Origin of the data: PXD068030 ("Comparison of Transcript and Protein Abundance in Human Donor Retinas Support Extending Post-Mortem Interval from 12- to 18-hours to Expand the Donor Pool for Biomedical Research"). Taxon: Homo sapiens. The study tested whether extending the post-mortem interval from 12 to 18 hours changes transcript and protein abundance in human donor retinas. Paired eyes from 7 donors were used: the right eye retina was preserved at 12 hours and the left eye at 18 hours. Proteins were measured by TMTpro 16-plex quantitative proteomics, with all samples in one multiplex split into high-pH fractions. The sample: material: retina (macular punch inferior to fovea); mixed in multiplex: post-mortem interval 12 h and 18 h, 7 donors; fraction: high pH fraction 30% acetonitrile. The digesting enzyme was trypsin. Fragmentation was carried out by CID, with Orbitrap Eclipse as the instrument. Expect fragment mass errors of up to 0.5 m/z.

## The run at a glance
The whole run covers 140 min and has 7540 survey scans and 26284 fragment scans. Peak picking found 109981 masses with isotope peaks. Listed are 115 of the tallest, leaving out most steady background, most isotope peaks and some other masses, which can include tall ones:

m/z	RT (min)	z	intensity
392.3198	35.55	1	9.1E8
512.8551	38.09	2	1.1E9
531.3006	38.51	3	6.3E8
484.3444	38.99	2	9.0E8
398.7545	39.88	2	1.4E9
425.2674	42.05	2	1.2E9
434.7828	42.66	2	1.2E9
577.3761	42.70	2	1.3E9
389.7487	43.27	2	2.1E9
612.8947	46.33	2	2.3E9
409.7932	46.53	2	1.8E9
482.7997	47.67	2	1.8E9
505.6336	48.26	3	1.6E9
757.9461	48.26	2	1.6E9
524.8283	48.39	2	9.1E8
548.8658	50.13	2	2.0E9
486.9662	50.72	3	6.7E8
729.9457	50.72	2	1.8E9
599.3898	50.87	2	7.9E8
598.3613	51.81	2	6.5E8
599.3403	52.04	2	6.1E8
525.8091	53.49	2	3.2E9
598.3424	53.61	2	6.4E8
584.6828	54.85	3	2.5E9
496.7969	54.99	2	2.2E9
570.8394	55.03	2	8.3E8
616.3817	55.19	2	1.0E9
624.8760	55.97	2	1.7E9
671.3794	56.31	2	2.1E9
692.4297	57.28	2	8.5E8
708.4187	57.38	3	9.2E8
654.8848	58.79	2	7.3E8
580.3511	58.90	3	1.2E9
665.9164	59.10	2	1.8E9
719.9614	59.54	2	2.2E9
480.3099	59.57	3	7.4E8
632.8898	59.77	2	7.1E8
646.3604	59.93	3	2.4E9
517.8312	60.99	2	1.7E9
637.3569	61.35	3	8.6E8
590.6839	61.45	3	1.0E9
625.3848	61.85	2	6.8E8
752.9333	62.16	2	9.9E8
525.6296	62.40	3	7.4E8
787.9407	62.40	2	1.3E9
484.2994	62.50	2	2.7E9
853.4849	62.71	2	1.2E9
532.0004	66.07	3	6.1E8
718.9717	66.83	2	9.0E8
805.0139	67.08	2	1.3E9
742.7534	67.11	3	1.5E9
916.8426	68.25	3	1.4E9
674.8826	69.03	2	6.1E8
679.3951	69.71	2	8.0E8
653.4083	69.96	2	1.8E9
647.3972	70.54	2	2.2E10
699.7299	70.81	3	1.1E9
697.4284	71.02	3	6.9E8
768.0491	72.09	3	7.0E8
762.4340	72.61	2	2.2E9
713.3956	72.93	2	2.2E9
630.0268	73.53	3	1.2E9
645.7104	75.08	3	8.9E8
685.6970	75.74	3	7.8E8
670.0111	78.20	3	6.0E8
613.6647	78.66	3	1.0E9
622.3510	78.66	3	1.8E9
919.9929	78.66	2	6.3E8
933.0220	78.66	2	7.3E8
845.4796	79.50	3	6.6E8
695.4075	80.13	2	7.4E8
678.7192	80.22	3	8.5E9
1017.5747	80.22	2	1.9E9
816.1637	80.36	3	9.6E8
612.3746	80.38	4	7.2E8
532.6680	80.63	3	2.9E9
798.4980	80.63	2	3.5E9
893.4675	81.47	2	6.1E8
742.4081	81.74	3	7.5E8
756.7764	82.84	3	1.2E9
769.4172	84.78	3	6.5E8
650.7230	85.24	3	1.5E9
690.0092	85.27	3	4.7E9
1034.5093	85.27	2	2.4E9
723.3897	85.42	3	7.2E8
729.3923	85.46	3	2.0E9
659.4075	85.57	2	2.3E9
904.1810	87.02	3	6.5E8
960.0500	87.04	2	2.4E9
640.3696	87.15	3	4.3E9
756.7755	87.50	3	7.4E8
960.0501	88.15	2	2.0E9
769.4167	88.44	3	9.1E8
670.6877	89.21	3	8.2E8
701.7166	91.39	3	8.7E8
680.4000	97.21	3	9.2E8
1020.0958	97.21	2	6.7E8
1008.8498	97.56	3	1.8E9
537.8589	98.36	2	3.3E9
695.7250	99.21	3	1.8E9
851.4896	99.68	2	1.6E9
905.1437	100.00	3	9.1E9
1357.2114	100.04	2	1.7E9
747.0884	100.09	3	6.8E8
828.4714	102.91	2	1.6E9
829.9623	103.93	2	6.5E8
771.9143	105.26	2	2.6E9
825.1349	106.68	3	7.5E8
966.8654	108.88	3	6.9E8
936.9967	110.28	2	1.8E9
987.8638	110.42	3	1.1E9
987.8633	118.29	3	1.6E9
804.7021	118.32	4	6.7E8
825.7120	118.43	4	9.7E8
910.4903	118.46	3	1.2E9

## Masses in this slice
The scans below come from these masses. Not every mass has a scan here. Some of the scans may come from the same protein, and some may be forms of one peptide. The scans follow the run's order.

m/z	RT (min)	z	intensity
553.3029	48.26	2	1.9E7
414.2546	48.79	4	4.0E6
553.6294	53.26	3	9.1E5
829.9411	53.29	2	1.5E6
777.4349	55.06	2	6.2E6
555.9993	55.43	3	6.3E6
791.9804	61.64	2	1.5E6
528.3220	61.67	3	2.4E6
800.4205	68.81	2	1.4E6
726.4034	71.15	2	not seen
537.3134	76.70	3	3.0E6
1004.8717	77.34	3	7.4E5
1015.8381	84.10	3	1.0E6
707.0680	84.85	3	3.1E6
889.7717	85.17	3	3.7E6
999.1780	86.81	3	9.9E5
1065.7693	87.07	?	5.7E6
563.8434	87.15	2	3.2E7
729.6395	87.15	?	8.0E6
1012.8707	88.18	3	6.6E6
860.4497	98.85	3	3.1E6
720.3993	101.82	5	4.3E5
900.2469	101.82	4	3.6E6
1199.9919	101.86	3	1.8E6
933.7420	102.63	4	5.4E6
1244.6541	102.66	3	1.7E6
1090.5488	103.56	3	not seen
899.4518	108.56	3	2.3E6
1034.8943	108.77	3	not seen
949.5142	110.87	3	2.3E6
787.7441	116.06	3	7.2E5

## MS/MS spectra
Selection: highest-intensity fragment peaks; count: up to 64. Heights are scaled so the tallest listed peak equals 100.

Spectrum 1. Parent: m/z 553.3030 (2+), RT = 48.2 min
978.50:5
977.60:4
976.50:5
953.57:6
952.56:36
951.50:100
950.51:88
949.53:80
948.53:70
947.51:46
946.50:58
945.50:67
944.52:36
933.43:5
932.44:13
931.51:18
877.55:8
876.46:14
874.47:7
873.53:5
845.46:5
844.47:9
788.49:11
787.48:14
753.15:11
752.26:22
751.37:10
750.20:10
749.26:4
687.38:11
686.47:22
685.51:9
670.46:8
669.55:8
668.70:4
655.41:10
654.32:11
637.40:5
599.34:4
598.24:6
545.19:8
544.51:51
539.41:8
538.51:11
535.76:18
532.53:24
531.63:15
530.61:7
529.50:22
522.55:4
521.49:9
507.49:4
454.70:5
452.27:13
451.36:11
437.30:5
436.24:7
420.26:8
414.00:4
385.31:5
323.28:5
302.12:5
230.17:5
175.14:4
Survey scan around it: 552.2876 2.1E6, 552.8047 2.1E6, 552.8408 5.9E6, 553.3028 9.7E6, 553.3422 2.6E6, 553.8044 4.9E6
Ion assignments:
175.14 → y1 +R
420.26 → y4 +TGS
654.32 → y6 +SF
452.27 → b1 +(tmtpro)-F
686.47 → b3 +SF
787.48 → b4 +T
844.47 → b5 +G
931.51 → b6 +S
302.12 → y3-NH3
637.40 → y6-NH3
544.51 → p-H2O^2+
687.38 → b3 isotope
845.46 → b5 isotope
932.44 → b6 isotope
Peptide call: (tmtpro)-FSFTGSR
Estimated confidence: tentative, 50%
Close rivals: (tmtpro)-FFSASSR (speculative, 30%)
Source protein: Methylmalonate-semialdehyde/malonate-semialdehyde dehydrogenase [acylating], mitochondrial (ALDH6A1, Q02252), if the peptide is right

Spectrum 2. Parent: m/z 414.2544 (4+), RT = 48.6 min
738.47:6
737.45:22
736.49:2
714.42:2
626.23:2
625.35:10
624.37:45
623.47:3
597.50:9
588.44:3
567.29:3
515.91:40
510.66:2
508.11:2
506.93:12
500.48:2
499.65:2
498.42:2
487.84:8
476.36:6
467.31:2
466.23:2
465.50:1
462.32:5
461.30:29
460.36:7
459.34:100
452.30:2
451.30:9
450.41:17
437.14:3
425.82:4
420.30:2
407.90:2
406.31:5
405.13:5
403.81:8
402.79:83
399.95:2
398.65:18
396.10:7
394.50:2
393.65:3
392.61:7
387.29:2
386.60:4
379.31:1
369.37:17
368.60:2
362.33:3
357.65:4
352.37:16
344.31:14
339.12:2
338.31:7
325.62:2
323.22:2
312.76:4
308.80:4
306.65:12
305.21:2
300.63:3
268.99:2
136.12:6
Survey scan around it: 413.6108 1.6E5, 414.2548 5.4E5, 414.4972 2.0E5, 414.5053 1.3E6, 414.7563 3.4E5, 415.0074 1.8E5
Ion assignments:
588.44 → y4
402.79 → y6^2+ +ES
459.34 → y7^2+ +L
306.65 → y7^3+
737.45 → b1 +(tmtpro)-K(tmtpro)
369.37 → b1^2+
450.41 → y7-H2O^2+
136.12 → Imm-Y
738.47 → b1 isotope
Peptide call: (tmtpro)-K(tmtpro)LESHLYR
Estimated confidence: fair, 80%
Source protein: Bromodomain and PHD finger-containing protein 3 (BRPF3, Q9ULD4), if the peptide is right

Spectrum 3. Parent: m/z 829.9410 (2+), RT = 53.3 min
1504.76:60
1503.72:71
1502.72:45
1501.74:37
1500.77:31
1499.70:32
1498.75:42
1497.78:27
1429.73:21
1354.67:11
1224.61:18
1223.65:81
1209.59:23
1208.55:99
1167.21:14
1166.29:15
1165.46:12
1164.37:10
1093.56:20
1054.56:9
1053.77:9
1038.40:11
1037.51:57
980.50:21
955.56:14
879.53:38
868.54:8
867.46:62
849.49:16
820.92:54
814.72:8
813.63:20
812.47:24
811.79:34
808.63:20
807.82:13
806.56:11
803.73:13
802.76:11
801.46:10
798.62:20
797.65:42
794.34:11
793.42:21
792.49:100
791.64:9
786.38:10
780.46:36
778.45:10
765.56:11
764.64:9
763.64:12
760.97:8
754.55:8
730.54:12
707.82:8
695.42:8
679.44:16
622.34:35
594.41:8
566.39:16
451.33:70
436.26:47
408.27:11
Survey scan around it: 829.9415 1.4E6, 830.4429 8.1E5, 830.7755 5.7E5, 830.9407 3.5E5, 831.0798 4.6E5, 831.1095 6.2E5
Ion assignments:
451.33 → y1 +K(tmtpro)
566.39 → y2 +D
695.42 → y3 +E
792.49 → y4 +P
879.53 → y5 +S
980.50 → y6 +T
1037.51 → y7 +G
1223.65 → y8 +W
436.26 → b1 +(tmtpro)-M
622.34 → b2 +W
679.44 → b3 +G
780.46 → b4 +T
867.46 → b5 +S
1093.56 → b7 +PE
1208.55 → b8 +D
849.49 → b5-H2O
408.27 → a1
594.41 → a2
820.92 → p-H2O^2+
793.42 → y4 isotope
868.54 → b5 isotope
1038.40 → y7 isotope
1209.59 → b8 isotope
1224.61 → y8 isotope
Peptide call: (tmtpro)-MWGTSPEDK(tmtpro)
Estimated confidence: firm, 99%
Source protein: mRNA (2'-O-methyladenosine-N(6)-)-methyltransferase (PCIF1, Q9H4Z3)

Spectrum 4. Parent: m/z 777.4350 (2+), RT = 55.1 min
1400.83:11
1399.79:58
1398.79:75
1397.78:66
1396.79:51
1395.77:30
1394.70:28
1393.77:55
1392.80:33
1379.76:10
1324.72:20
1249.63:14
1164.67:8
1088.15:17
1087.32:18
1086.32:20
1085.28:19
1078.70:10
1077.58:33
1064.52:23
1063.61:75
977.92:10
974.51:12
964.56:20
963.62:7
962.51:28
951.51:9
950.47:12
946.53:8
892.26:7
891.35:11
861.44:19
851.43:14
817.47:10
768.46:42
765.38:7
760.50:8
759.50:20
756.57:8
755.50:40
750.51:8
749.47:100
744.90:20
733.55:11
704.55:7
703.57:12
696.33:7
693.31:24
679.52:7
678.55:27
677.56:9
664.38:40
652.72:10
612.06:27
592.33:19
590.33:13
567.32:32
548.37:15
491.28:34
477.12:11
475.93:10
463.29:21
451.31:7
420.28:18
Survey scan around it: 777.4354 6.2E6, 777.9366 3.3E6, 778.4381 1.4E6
Ion assignments:
477.12 → y4
590.33 → y5 +I
861.44 → y8 +GTI
962.51 → y9 +T
1063.61 → y10 +T
491.28 → b1 +(tmtpro)-W
592.33 → b2 +T
693.31 → b3 +T
851.43 → b5 +GT
964.56 → b6 +I
1077.58 → b7 +I
1164.67 → b8 +S
1379.76 → b10 +SQ
946.53 → b6-H2O
463.29 → a1
768.46 → p-H2O^2+
963.62 → y9 isotope
1064.52 → y10 isotope
1078.70 → b7 isotope
Peptide call: (tmtpro)-WTTGTIISSQR
Estimated confidence: firm, 99%
Source protein: Epoxide hydrolase 1 (EPHX1, P07099)

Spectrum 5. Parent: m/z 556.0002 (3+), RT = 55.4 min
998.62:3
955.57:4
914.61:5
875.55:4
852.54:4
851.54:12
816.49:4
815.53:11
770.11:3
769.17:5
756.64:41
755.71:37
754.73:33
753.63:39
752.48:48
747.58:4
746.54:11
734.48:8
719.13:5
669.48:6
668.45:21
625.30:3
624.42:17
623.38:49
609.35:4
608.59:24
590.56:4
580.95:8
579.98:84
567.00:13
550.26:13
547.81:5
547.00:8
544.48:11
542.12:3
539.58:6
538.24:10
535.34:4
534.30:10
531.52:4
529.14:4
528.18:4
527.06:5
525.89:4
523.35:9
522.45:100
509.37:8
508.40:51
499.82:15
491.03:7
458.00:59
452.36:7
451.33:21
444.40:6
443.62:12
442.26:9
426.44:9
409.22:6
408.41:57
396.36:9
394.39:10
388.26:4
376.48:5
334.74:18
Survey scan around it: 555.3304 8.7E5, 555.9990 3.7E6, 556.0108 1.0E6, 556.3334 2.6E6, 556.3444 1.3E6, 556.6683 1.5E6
Ion assignments:
451.33 → y1 +K(tmtpro)
508.40 → y2 +G
623.38 → y3 +D
752.48 → y4 +E
851.54 → y5 +V
426.44 → y5^2+
998.62 → y6 +F
499.82 → y6^2+
442.26 → b1 +(tmtpro)-H
668.45 → b3 +IL
334.74 → b3^2+
815.53 → b4 +F
408.41 → b4^2+
914.61 → b5 +V
458.00 → b5^2+
522.45 → b6^2+ +E
579.98 → b7^2+ +D
608.59 → b8^2+ +G
550.26 → p-H2O^3+
452.36 → y1 isotope
509.37 → y2 isotope
624.42 → y3 isotope
669.48 → b3 isotope
816.49 → b4 isotope
852.54 → y5 isotope
Peptide call: (tmtpro)-HILFVEDGK(tmtpro)
Estimated confidence: firm, 99%
Source protein: AP-1 complex subunit beta-1 (AP1B1, Q10567)

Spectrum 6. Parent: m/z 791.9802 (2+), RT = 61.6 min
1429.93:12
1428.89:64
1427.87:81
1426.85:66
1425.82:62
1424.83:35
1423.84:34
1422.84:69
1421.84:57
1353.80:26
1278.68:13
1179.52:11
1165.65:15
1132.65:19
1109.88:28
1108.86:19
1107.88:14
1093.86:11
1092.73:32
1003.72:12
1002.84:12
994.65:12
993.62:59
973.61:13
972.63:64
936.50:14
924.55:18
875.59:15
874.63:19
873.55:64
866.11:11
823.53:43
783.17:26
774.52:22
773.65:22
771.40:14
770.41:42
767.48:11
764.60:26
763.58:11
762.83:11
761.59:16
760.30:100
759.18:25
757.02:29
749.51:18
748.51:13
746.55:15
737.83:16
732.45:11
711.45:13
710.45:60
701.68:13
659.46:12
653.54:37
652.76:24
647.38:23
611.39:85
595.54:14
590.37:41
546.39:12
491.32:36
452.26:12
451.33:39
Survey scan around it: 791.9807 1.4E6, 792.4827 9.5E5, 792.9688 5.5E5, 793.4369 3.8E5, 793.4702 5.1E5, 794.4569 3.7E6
Ion assignments:
451.33 → y1 +K(tmtpro)
611.39 → y2 +C(cam)
710.45 → y3 +V
823.53 → y4 +L
936.50 → y5 +L
993.62 → y6 +G
1092.73 → y7 +V
491.32 → b2 +(tmtpro)-GE
590.37 → b3 +V
647.38 → b4 +G
873.55 → b6 +LL
972.63 → b7 +V
1132.65 → b8 +C(cam)
732.45 → a5
783.17 → p-H2O^2+
452.26 → y1 isotope
711.45 → y3 isotope
874.63 → b6 isotope
973.61 → b7 isotope
994.65 → y6 isotope
1093.86 → y7 isotope
Peptide call: (tmtpro)-GEVGLLVC(cam)K(tmtpro)
Estimated confidence: firm, 99%
Source protein: Long-chain fatty acid transport protein 2 (SLC27A2, O14975)

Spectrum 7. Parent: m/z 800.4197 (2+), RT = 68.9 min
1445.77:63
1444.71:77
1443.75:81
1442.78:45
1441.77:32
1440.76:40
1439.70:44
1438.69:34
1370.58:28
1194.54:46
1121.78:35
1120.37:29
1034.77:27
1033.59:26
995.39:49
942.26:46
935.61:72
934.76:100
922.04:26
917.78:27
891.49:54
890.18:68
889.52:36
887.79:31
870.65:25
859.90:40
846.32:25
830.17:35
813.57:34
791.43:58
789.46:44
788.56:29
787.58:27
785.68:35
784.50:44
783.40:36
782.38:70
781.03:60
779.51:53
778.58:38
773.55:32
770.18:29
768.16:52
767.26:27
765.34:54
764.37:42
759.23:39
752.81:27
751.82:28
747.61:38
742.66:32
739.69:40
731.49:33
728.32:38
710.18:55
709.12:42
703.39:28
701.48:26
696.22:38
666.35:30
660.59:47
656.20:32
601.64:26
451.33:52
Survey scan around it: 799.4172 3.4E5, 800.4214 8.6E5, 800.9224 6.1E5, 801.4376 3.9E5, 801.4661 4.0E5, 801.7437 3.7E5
Ion assignments:
666.35 → y5
813.57 → y6 +F
1194.54 → y10
787.58 → b5
1033.59 → b7 +FV
791.43 → p-H2O^2+
Peptide call: (tmtpro)-TGPLNFVTC(cam)MR
Estimated confidence: good, 90%
Source protein: Ester hydrolase C11orf54 (C11orf54, Q9H0W9)

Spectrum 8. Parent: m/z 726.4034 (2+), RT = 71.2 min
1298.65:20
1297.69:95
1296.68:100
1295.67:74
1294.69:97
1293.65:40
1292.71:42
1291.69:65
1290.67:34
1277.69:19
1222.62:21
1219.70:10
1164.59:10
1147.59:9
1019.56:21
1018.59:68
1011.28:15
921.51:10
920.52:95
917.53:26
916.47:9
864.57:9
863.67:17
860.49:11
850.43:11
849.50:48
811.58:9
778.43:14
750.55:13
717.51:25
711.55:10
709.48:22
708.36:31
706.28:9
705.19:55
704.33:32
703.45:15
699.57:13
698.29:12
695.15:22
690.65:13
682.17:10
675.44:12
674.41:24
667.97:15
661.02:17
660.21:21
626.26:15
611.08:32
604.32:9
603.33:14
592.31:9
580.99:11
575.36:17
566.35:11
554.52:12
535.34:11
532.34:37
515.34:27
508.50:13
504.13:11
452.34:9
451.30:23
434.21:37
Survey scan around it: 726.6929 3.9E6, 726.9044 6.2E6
Ion assignments:
532.34 → y4
603.33 → y5 +A
674.41 → y6 +A
860.49 → y7 +W
917.53 → y8 +G
1018.59 → y9 +T
434.21 → b1 +(tmtpro)-E
535.34 → b2 +T
592.31 → b3 +G
778.43 → b4 +W
849.50 → b5 +A
920.52 → b6 +A
1164.59 → b8 +PF
1277.69 → b9 +L
515.34 → y4-NH3
717.51 → p-H2O^2+
675.44 → y6 isotope
850.43 → b5 isotope
921.51 → b6 isotope
1019.56 → y9 isotope
Peptide call: (tmtpro)-ETGWAAPFLR
Estimated confidence: firm, 99%
Source protein: Synaptophysin (SYP, P08247)

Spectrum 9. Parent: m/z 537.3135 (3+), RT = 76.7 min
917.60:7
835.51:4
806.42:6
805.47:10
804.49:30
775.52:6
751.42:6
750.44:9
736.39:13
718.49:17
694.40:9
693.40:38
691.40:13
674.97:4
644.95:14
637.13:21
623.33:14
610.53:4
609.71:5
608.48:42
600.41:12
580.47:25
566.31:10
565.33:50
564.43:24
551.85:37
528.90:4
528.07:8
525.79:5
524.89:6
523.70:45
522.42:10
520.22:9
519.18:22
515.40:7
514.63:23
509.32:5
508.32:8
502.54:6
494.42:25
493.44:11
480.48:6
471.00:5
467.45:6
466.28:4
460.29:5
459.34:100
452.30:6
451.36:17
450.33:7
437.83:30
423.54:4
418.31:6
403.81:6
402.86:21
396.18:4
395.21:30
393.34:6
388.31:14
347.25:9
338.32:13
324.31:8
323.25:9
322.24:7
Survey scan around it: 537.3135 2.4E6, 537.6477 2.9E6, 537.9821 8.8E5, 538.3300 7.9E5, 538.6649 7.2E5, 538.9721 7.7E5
Ion assignments:
395.21 → y3 +GYR
508.32 → y4 +L
565.33 → y5 +G
693.40 → y6 +Q
347.25 → y6^2+
418.31 → b1 +(tmtpro)-L
691.40 → b4 +GSE
804.49 → b5 +L
917.60 → b6 +I
459.34 → b6^2+
523.70 → b7^2+ +Q
551.85 → b8^2+ +G
608.48 → b9^2+ +L
637.13 → b10^2+ +G
718.49 → b11^2+ +Y
450.33 → b6-H2O^2+
396.18 → y3 isotope
566.31 → y5 isotope
694.40 → y6 isotope
805.47 → b5 isotope
Peptide call: (tmtpro)-LGSELIQGLGYR
Estimated confidence: firm, 99%
Source protein: Cell surface hyaluronidase CEMIP2 (CEMIP2, Q9UHN6)

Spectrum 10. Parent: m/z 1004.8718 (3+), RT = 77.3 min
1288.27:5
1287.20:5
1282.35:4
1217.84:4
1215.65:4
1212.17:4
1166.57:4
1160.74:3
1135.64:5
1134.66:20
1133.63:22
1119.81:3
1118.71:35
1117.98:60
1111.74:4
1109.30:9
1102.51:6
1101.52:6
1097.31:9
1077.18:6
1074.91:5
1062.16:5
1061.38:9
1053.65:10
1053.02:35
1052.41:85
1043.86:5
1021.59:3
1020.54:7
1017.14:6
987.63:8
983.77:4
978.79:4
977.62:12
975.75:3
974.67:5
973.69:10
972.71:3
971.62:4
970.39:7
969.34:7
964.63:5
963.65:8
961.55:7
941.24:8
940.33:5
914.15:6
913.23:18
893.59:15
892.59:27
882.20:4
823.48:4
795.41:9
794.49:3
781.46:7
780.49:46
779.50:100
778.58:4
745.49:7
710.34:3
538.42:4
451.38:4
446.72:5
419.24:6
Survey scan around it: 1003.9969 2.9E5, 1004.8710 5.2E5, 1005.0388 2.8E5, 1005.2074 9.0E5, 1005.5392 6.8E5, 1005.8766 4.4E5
Ion assignments:
451.38 → y1 +K(tmtpro)
538.42 → y2 +S
779.50 → y5 +PGS
892.59 → y6 +L
963.65 → y7 +A
419.24 → b1 +(tmtpro)-N
745.49 → b4 +PTQ
1020.54 → b6 +FQ
1133.63 → b7 +L
1117.98 → b17^2+
1052.41 → b16-H2O^2+ or y17-H2O^2+
1061.38 → y17^2+ or b16^2+
780.49 → y5 isotope
893.59 → y6 isotope
964.63 → y7 isotope
1021.59 → b6 isotope
Peptide call: (tmtpro)-NPTQFQLPNELTC(cam)TTALPGSSK(tmtpro)
Estimated confidence: good, 90%
Source protein: PHD finger protein 12 (PHF12, Q96QT6)

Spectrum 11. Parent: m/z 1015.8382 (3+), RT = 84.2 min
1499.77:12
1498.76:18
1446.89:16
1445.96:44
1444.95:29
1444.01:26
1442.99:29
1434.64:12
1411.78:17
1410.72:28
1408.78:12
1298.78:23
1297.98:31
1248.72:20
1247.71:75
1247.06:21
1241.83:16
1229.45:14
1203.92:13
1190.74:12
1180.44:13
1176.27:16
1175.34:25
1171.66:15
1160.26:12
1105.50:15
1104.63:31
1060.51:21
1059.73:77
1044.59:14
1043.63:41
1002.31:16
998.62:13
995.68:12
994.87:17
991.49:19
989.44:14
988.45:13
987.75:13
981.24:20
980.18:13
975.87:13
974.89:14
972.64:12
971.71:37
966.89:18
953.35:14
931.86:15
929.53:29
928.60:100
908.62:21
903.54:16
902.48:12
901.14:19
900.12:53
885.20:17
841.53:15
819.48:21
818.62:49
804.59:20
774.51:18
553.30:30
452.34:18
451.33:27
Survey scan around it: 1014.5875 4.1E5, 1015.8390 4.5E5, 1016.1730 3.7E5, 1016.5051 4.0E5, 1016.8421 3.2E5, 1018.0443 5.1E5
Ion assignments:
451.33 → y1 +K(tmtpro)
841.53 → y4 +NYL
928.60 → y5 +S
1043.63 → y6 +N(deam)
1190.74 → y7 +F
1247.71 → y8 +G
1410.72 → y9 +Y
774.51 → y10^2+ +H
971.71 → y13^2+ +SC(cam)F
1247.06 → y18^2+
553.30 → b2 +(tmtpro)-FT
1104.63 → b7
1498.76 → b10 +SC(cam)F
818.62 → b11^2+ +H
900.12 → b12^2+ +Y
1002.31 → b14^2+ +GF
1059.73 → b15^2+ +N(deam)
1160.26 → b17^2+ +SN
1241.83 → b18^2+ +Y
1297.98 → y19^2+ or b19^2+
929.53 → y5 isotope
1044.59 → y6 isotope
1105.50 → b7 isotope
1248.72 → y8 isotope
1411.78 → y9 isotope
1499.77 → b10 isotope
Peptide call: (tmtpro)-FTPPLEDSC(cam)FHYGFN(deam)SNYLK(tmtpro)
Estimated confidence: good, 90%
Close rivals: (tmtpro)-FTPPLEDSC(cam)FHYGFNSN(deam)YLK(tmtpro) (speculative, 10%)
Source protein: Epoxide hydrolase 1 (EPHX1, P07099)

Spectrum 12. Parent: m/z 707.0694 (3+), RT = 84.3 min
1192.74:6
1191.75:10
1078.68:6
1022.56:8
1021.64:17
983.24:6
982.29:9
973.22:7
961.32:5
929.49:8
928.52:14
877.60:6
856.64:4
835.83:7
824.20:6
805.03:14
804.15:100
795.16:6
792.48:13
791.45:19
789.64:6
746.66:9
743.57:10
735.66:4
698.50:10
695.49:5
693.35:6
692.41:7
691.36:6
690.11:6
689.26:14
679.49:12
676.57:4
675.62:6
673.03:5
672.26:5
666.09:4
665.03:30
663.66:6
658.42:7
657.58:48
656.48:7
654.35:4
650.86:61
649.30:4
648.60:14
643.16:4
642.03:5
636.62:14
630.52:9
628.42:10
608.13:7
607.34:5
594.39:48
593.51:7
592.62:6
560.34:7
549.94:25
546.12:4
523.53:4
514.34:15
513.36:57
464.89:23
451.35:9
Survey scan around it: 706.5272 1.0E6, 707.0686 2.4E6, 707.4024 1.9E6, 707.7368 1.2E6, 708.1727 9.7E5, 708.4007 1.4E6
Ion assignments:
513.36 → y4
628.42 → y5 +D
791.45 → y6 +Y
928.52 → y7 +H
464.89 → y7^2+
549.94 → y9^2+ +GI
607.34 → y10^2+ +D
689.26 → y11^2+ +Y
630.52 → b3 +(tmtpro)-VLL
743.57 → b4 +I
1021.64 → b6 +YD
1078.68 → b7 +G
1191.75 → b8 +I
665.03 → b9^2+ +H
746.66 → b10^2+ +Y
804.15 → b11^2+ +D
973.22 → b14^2+ +PLQ
514.34 → y4 isotope
929.49 → y7 isotope
1022.56 → b6 isotope
1192.74 → b8 isotope
Peptide call: (tmtpro)-VLLIYDGIHYDPLQR
Estimated confidence: firm, 99%
Source protein: Ubiquitin thioesterase OTU1 (YOD1, Q5VVQ6)

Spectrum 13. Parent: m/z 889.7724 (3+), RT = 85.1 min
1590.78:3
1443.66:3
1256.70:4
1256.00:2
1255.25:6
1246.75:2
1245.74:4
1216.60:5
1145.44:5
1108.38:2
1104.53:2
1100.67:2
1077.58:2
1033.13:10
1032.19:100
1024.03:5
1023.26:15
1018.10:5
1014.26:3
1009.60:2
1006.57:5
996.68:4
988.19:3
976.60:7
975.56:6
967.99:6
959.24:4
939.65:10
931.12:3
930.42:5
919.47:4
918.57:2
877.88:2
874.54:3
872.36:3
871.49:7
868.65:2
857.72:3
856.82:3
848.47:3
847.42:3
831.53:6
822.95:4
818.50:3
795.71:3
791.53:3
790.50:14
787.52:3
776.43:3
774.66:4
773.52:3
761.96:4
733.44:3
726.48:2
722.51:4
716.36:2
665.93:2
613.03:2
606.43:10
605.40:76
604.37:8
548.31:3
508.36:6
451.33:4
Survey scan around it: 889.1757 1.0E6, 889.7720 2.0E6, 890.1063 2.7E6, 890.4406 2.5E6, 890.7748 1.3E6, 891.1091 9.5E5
Ion assignments:
451.33 → y1 +K(tmtpro)
508.36 → y2 +G
605.40 → y3 +P
733.44 → y4 +Q
790.50 → y5 +G
1006.57 → y7 +SE
1077.58 → y8 +A
726.48 → y11^2+ +NLF
761.96 → y12^2+ +A
818.50 → y13^2+ +L
1145.44 → b9
1216.60 → b10 +A
665.93 → b11^2+ +N
1443.66 → b12 +L
722.51 → b12^2+
1590.78 → b13 +F
831.53 → b14^2+ +A
939.65 → b16^2+ +SE
967.99 → b17^2+ +G
1032.19 → b18^2+ +Q
1023.26 → b18-H2O^2+
606.43 → y3 isotope
791.53 → y5 isotope
Peptide call: C(cam)HDFQC(cam)ALLANLFASEGQPGK(tmtpro)
Estimated confidence: firm, 99%
Source protein: Ester hydrolase C11orf54 (C11orf54, Q9H0W9)

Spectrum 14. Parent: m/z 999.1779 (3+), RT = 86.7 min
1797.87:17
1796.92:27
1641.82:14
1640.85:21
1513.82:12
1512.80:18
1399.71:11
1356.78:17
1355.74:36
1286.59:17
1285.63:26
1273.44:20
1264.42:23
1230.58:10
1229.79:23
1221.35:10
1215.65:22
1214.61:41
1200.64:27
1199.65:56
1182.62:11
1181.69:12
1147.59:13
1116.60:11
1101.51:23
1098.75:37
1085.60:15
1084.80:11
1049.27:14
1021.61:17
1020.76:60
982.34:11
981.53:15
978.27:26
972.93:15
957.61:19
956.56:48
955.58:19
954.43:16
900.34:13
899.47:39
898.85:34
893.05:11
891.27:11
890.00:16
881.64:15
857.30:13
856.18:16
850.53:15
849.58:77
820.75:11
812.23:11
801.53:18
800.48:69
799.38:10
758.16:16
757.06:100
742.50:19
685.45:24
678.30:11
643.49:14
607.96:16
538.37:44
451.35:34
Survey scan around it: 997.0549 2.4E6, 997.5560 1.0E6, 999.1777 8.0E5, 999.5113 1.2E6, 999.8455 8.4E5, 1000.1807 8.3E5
Ion assignments:
451.35 → y1 +K(tmtpro)
538.37 → y2 +S
685.45 → y3 +F
800.48 → y4 +D
899.47 → y5 +V
956.56 → y6 +G
1085.60 → y7 +E
1199.65 → y8 +N
1355.74 → y10 +GV
678.30 → y10^2+
742.50 → y11^2+ +Q
799.38 → y12^2+ +L
856.18 → y13^2+ +N
954.43 → b5
1101.51 → b6 +F
1214.61 → b7 +I
607.96 → b7^2+
1285.63 → b8 +A
643.49 → b8^2+
1399.71 → b9 +N
1512.80 → b10 +L
757.06 → b10^2+
1640.85 → b11 +Q
849.58 → b12^2+ +G
1796.92 → b13 +V
898.85 → b13^2+
1020.76 → b15^2+ +NE
1049.27 → b16^2+ +G
1098.75 → b17^2+ +V
1229.79 → b19^2+ +DF
1273.44 → b20^2+ +S
1181.69 → y8-H2O
890.00 → b13-H2O^2+
801.53 → y4 isotope
900.34 → y5 isotope
957.61 → y6 isotope
1200.64 → y8 isotope
1215.65 → b7 isotope
1286.59 → b8 isotope
1356.78 → y10 isotope
1513.82 → b10 isotope
1641.82 → b11 isotope
1797.87 → b13 isotope
Peptide call: (tmtpro)-MTC(cam)QEFIANLQGVNEGVDFSK(tmtpro)
Estimated confidence: firm, 99%
Source protein: PH and SEC7 domain-containing protein 3 (PSD3, Q9NYI0)

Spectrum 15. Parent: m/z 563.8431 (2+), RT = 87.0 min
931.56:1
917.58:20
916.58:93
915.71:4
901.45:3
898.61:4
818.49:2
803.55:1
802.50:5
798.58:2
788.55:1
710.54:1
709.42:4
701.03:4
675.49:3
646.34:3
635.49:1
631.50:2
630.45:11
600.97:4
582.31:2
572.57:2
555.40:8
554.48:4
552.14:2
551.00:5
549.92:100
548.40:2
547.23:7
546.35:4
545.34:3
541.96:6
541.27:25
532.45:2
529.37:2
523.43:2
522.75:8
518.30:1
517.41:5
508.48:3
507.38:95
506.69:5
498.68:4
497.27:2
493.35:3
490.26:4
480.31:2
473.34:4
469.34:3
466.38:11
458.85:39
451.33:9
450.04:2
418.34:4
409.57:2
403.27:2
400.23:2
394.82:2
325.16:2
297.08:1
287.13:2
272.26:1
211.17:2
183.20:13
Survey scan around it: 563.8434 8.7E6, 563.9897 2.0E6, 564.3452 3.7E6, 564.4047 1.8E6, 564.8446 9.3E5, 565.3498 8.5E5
Ion assignments: nothing assigned
Peptide call: no reliable match

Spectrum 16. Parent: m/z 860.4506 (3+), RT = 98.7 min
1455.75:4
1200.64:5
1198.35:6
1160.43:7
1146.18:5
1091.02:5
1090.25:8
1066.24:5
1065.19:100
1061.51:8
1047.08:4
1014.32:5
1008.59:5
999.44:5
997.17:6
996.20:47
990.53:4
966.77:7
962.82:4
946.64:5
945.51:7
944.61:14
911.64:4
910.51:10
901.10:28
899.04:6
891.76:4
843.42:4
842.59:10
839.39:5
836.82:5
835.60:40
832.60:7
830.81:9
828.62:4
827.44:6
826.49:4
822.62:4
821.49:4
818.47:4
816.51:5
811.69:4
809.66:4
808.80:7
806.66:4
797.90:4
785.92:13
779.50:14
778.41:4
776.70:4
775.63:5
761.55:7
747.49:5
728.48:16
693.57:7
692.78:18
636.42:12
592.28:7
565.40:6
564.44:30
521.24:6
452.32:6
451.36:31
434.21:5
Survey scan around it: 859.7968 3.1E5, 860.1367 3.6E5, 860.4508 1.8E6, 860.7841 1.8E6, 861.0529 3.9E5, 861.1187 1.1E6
Ion assignments:
451.36 → y1 +K(tmtpro)
564.44 → y2 +L
779.50 → y4 +SQ
910.51 → y5 +M
434.21 → b1 +(tmtpro)-E
592.28 → b3 +GT
1200.64 → b8
636.42 → b9^2+ +A
692.78 → b10^2+ +L
1455.75 → b11 +A
728.48 → b11^2+
785.92 → b12^2+ +D
835.60 → b13^2+ +V
901.10 → b14^2+ +M
944.61 → b15^2+ +S
1008.59 → b16^2+ +Q
1065.19 → b17^2+ +L
761.55 → y4-H2O
452.32 → y1 isotope
565.40 → y2 isotope
911.64 → y5 isotope
Peptide call: (tmtpro)-EGTYDGSWALADVMSQLK(tmtpro)
Estimated confidence: firm, 99%
Source protein: Probable ATP-dependent RNA helicase DDX27 (DDX27, Q96GQ7)

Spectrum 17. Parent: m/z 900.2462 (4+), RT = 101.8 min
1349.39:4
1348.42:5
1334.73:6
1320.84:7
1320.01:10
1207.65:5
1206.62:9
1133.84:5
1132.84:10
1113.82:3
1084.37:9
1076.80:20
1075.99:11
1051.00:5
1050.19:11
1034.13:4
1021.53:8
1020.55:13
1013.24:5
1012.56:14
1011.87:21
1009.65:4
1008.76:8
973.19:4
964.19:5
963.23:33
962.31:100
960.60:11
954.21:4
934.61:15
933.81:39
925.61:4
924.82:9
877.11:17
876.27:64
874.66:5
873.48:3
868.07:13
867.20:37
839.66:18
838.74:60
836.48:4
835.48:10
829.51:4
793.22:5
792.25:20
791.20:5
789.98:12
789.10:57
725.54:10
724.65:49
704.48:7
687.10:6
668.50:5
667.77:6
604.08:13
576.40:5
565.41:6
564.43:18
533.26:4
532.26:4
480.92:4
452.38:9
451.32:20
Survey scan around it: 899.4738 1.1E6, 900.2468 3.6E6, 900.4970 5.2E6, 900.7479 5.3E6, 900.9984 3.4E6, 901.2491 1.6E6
Ion assignments:
451.32 → y1 +K(tmtpro)
564.43 → y2 +I
960.60 → y6
480.92 → y6^2+
687.10 → y11^2+
792.25 → y13^2+ +PL
876.27 → y15^2+ +PA
933.81 → y16^2+ +D
962.31 → y17^2+ +G
1011.87 → y18^2+ +V
1075.99 → y19^2+ +E
1132.84 → y20^2+ +L
576.40 → b3 +(tmtpro)-SAL
704.48 → b5 +GA
835.48 → b6 +M
1020.55 → b8 +GQ
1206.62 → b9 +W
1334.73 → b10 +Q
724.65 → b11^2+ +L
789.10 → b12^2+ +E
838.74 → b13^2+ +V
973.19 → b16^2+ +GDP
1008.76 → b17^2+ +A
1113.82 → b19^2+ +PL
1320.01 → b24^2+
1348.42 → b25^2+ +G
867.20 → y15-H2O^2+ or b14^2+
924.82 → b15^2+ or y16-H2O^2+
565.41 → y2 isotope
836.48 → b6 isotope
1021.53 → b8 isotope
1207.65 → b9 isotope
Peptide call: (tmtpro)-SALGAMGQWQLEVGDPAPLGAGNLGPELIK(tmtpro)
Estimated confidence: firm, 99%
Source protein: Protein DPCD (DPCD, Q9BVM2)

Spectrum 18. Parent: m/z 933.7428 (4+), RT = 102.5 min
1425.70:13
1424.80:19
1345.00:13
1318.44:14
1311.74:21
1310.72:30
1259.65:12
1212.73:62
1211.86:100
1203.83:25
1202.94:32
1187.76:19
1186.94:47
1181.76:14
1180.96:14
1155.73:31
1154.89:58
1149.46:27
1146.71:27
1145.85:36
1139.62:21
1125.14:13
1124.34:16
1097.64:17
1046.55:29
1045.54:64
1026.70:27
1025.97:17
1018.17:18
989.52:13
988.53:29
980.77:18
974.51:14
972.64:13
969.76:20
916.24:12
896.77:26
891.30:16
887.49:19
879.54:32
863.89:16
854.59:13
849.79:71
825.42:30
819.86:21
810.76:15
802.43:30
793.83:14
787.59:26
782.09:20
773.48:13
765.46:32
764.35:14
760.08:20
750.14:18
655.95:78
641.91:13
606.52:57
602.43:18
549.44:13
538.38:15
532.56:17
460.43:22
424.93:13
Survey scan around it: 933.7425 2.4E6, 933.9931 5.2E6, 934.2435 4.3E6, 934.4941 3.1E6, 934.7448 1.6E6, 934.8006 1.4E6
Ion assignments:
773.48 → y6
887.49 → y7 +N
988.53 → y8 +T
1045.54 → y9 +G
1259.65 → y11 +DV
1154.89 → y20^2+
1211.86 → y21^2+ +N
1318.44 → y24^2+ +GGV
602.43 → b3 +(tmtpro)-LAL
765.46 → b4 +Y
1097.64 → b7 +TAC(cam)
606.52 → b9^2+ +GG
1310.72 → b10 +V
655.95 → b10^2+
1424.80 → b11 +N
1025.97 → b16^2+
1124.34 → b18^2+ +PV
1180.96 → b19^2+ +L
969.76 → b15^2+ or y17-NH3^2+
989.52 → y8 isotope
1046.55 → y9 isotope
1311.74 → b10 isotope
1425.70 → b11 isotope
Peptide call: (tmtpro)-LALYTAC(cam)GGVNPQQC(cam)LPVLLDVGTNNEELLR
Estimated confidence: good, 90%
Source protein: NADP-dependent malic enzyme, mitochondrial (ME3, Q16798)

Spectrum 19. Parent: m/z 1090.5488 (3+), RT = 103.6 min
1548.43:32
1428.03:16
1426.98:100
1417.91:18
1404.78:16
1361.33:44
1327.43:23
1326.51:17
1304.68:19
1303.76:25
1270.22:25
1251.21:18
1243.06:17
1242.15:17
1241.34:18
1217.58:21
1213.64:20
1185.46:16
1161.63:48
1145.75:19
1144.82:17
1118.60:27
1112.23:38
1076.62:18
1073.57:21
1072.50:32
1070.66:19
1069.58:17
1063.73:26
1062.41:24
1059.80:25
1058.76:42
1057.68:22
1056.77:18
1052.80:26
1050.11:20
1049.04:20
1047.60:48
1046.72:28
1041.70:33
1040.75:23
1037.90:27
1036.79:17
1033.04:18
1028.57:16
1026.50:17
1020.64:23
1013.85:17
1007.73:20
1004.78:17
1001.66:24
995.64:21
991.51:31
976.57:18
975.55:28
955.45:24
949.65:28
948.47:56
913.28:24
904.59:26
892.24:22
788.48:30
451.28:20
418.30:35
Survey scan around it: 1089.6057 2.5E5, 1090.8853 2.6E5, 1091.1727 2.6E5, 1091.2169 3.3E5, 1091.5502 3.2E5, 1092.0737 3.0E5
Ion assignments:
788.48 → y7
948.47 → y8 +C(cam)
1047.60 → y9 +V
1118.60 → y10 +A
1241.34 → y23^2+
904.59 → b6
991.51 → b7 +S
1076.62 → b18^2+
1112.23 → b19^2+ +A
1161.63 → b20^2+ +V
1270.22 → b22^2+ +C(cam)G
1548.43 → b27^2+
1070.66 → b8-H2O
1361.33 → b24-H2O^2+
418.30 → b1 or y3
1217.58 → y11 or b9
1417.91 → b25-H2O^2+ or y27-H2O^2+
1426.98 → b25^2+ or y27^2+
949.65 → y8 isotope
Peptide call: (tmtpro)-ISGNLDSPEGGFDAIM(ox)QVAVC(cam)GSLIGWR
Estimated confidence: good, 90%
Source protein: Integrin beta-1 (ITGB1, P05556)

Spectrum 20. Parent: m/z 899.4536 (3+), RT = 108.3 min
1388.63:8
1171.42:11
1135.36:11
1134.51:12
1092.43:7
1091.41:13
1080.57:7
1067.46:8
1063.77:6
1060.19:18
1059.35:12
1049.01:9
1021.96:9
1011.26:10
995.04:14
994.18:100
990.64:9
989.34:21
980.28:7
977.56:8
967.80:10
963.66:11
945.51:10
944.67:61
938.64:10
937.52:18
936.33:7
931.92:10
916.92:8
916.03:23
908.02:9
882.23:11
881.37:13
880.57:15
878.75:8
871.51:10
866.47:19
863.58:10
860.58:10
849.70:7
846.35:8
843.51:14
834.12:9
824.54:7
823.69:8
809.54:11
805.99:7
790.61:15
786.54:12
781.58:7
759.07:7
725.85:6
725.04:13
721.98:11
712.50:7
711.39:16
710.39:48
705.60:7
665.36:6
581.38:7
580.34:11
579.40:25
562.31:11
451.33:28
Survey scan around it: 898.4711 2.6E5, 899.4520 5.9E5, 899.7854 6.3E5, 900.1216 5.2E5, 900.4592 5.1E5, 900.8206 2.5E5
Ion assignments:
451.33 → y1 +K(tmtpro)
579.40 → y2 +Q
710.39 → y3 +M
809.54 → y4 +V
866.47 → y5 +G
937.52 → y6 +A
1091.41 → b9
1388.63 → b12 +PSL
823.69 → b14^2+ +EE
880.57 → b15^2+ +L
916.03 → b16^2+ +A
944.67 → b17^2+ +G
994.18 → b18^2+ +V
1059.35 → b19^2+ +M
562.31 → y2-NH3
871.51 → b15-H2O^2+
580.34 → y2 isotope
938.64 → y6 isotope
1092.43 → b9 isotope
Peptide call: (ac)-AC(cam)AEFSFHVPSLEELAGVMQK(tmtpro)
Estimated confidence: firm, 99%
Source protein: Ester hydrolase C11orf54 (C11orf54, Q9H0W9)

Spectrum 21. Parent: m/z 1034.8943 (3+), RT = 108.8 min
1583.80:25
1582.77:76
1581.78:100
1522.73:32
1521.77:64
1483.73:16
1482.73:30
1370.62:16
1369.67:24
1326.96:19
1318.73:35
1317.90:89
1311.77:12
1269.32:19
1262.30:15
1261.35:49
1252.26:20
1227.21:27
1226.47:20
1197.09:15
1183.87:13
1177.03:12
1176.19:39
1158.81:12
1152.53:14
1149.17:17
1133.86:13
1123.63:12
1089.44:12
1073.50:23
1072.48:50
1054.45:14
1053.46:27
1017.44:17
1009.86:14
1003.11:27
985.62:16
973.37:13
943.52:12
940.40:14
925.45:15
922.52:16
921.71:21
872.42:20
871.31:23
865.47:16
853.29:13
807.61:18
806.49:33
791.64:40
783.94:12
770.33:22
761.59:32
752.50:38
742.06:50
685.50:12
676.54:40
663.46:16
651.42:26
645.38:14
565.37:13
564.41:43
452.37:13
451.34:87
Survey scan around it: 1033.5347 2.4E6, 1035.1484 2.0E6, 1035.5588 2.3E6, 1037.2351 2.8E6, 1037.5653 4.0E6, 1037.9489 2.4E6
Ion assignments:
451.34 → y1 +K(tmtpro)
564.41 → y2 +L
651.42 → y3 +S
752.50 → y4 +T
1521.77 → y11
761.59 → y11^2+
1089.44 → y17^2+
925.45 → b5
1072.48 → b6 +F
1369.67 → b9 +PSI
685.50 → b9^2+
1482.73 → b10 +L
742.06 → b10^2+
1581.78 → b11 +V
791.64 → b11^2+
1176.19 → b18^2+
1226.47 → b19^2+ +T
1326.96 → b21^2+ +SL
1317.90 → b21-H2O^2+
452.37 → y1 isotope
1073.50 → b6 isotope
1370.62 → b9 isotope
1483.73 → b10 isotope
1522.73 → y11 isotope
1582.77 → b11 isotope
Peptide call: (tmtpro)-IFEAC(cam)FPSILVPDAEEEVTSLK(tmtpro)
Estimated confidence: good, 90%
Source protein: Aftiphilin (AFTPH, Q6ULP2)

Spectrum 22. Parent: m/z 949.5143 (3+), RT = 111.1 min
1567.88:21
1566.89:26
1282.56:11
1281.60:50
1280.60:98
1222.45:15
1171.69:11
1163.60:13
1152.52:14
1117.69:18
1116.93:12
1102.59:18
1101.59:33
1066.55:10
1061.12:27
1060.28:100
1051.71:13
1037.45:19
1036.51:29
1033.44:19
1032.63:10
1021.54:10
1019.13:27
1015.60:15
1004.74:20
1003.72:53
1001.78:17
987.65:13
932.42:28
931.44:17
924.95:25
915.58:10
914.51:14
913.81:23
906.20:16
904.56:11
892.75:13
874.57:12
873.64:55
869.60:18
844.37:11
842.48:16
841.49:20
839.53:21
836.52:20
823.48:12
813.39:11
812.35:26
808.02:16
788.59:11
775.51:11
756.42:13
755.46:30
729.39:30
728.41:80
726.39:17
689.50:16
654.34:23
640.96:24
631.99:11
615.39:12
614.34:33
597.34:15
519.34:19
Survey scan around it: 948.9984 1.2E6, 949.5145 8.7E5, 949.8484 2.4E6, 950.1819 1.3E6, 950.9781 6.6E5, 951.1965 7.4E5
Ion assignments:
614.34 → y6
728.41 → y7 +N
841.49 → y8 +I
1101.59 → y10 +FI
1566.89 → y15
654.34 → b3 +(tmtpro)-YSV
755.46 → b4 +T
812.35 → b5 +G
1152.52 → b9
1280.60 → b10 +Q
788.59 → b13^2+ +PPT
873.64 → b15^2+ +GI
1003.72 → b17^2+ +FI
1060.28 → b18^2+ +I
1222.45 → b21^2+ +NPI
597.34 → y6-NH3
823.48 → y8-H2O
808.02 → b14-H2O^2+
615.39 → y6 isotope
729.39 → y7 isotope
756.42 → b4 isotope
813.39 → b5 isotope
1102.59 → y10 isotope
1281.60 → b10 isotope
1567.88 → y15 isotope
Peptide call: (tmtpro)-YSVTGPGADQPPTGIFIINPISGQL
Estimated confidence: good, 90%
Source protein: Cadherin-2 (CDH2, P19022)

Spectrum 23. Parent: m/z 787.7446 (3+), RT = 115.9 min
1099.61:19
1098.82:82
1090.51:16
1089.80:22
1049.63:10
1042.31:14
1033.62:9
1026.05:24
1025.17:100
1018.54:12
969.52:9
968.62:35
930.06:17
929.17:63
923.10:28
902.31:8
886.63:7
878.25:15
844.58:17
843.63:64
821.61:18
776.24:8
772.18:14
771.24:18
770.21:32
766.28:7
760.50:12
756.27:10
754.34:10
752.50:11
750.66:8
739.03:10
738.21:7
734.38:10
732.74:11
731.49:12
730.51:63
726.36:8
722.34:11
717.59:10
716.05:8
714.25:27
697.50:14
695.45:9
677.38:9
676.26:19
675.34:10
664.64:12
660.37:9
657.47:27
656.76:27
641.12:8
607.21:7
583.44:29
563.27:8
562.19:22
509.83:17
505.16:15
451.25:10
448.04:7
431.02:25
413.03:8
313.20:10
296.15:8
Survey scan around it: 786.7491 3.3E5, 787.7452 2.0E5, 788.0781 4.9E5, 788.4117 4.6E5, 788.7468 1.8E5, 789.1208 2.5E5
Ion assignments:
505.16 → y4
562.19 → y5 +G
676.26 → y6 +N
902.31 → y8 +LI
1049.63 → y9 +F
660.37 → b4
1018.54 → b8
583.44 → b9^2+ +F
656.76 → b10^2+ +F
730.51 → b11^2+ +F
843.63 → b13^2+ +LI
929.17 → b15^2+ +NG
1042.31 → b17^2+ +PE
1098.82 → b18^2+ +I
968.62 → b16-H2O^2+
563.27 → y5 isotope
677.38 → y6 isotope
Peptide call: (tmtpro)-AVANETGAFFFLINGPEIM(ox)
Estimated confidence: good, 90%
Source protein: Transitional endoplasmic reticulum ATPase (VCP, P55072)

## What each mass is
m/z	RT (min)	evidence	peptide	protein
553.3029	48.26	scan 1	(tmtpro)-FSFTGSR (only a guess)	ALDH6A1, if the peptide is right
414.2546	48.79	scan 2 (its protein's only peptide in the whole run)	(tmtpro)-K(tmtpro)LESHLYR (uncertain)	BRPF3, if the peptide is right (rests on one peptide)
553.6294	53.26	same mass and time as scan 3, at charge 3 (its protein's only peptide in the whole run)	(tmtpro)-MWGTSPEDK(tmtpro)	PCIF1 (rests on one peptide)
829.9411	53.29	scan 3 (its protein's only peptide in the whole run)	(tmtpro)-MWGTSPEDK(tmtpro)	PCIF1 (rests on one peptide)
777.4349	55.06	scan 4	(tmtpro)-WTTGTIISSQR	EPHX1
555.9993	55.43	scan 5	(tmtpro)-HILFVEDGK(tmtpro)	AP1B1
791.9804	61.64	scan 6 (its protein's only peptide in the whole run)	(tmtpro)-GEVGLLVC(cam)K(tmtpro)	SLC27A2 (rests on one peptide)
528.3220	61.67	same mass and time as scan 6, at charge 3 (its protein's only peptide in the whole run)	(tmtpro)-GEVGLLVC(cam)K(tmtpro)	SLC27A2 (rests on one peptide)
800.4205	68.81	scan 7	(tmtpro)-TGPLNFVTC(cam)MR	C11orf54
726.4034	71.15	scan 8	(tmtpro)-ETGWAAPFLR	SYP
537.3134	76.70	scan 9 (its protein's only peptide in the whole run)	(tmtpro)-LGSELIQGLGYR	CEMIP2 (rests on one peptide)
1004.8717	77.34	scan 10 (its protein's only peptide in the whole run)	(tmtpro)-NPTQFQLPNELTC(cam)TTALPGSSK(tmtpro)	PHF12 (rests on one peptide)
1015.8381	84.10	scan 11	(tmtpro)-FTPPLEDSC(cam)FHYGFN(deam)SNYLK(tmtpro) (site uncertain)	EPHX1
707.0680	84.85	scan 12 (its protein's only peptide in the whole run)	(tmtpro)-VLLIYDGIHYDPLQR	YOD1 (rests on one peptide)
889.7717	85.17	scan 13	C(cam)HDFQC(cam)ALLANLFASEGQPGK(tmtpro)	C11orf54
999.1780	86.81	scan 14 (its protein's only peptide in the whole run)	(tmtpro)-MTC(cam)QEFIANLQGVNEGVDFSK(tmtpro)	PSD3 (rests on one peptide)
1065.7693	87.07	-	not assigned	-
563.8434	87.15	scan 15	not assigned	-
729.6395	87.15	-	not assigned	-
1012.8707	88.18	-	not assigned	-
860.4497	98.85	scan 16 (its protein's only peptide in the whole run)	(tmtpro)-EGTYDGSWALADVMSQLK(tmtpro)	DDX27 (rests on one peptide)
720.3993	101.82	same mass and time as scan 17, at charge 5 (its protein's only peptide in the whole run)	(tmtpro)-SALGAMGQWQLEVGDPAPLGAGNLGPELIK(tmtpro)	DPCD (rests on one peptide)
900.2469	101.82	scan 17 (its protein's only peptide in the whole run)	(tmtpro)-SALGAMGQWQLEVGDPAPLGAGNLGPELIK(tmtpro)	DPCD (rests on one peptide)
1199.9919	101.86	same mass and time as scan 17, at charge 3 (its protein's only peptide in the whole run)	(tmtpro)-SALGAMGQWQLEVGDPAPLGAGNLGPELIK(tmtpro)	DPCD (rests on one peptide)
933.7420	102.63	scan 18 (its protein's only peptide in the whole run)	(tmtpro)-LALYTAC(cam)GGVNPQQC(cam)LPVLLDVGTNNEELLR	ME3 (rests on one peptide)
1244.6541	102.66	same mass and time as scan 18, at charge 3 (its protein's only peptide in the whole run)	(tmtpro)-LALYTAC(cam)GGVNPQQC(cam)LPVLLDVGTNNEELLR	ME3 (rests on one peptide)
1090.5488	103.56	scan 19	(tmtpro)-ISGNLDSPEGGFDAIM(ox)QVAVC(cam)GSLIGWR	ITGB1
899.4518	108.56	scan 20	(ac)-AC(cam)AEFSFHVPSLEELAGVMQK(tmtpro)	C11orf54
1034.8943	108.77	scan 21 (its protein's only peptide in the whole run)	(tmtpro)-IFEAC(cam)FPSILVPDAEEEVTSLK(tmtpro)	AFTPH (rests on one peptide)
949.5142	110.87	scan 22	(tmtpro)-YSVTGPGADQPPTGIFIINPISGQL	CDH2
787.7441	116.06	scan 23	(tmtpro)-AVANETGAFFFLINGPEIM(ox)	VCP

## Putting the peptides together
- Scans 4 and 11: 2 peptides of Epoxide hydrolase 1 (EPHX1, P07099). These scans cover residues 72-91 and 362-372 of its 455 residues.
- Scans 7, 13 and 20: 3 peptides of Ester hydrolase C11orf54 (C11orf54, Q9H0W9). These scans cover residues 2-22, 149-169 and 179-189 of its 315 residues.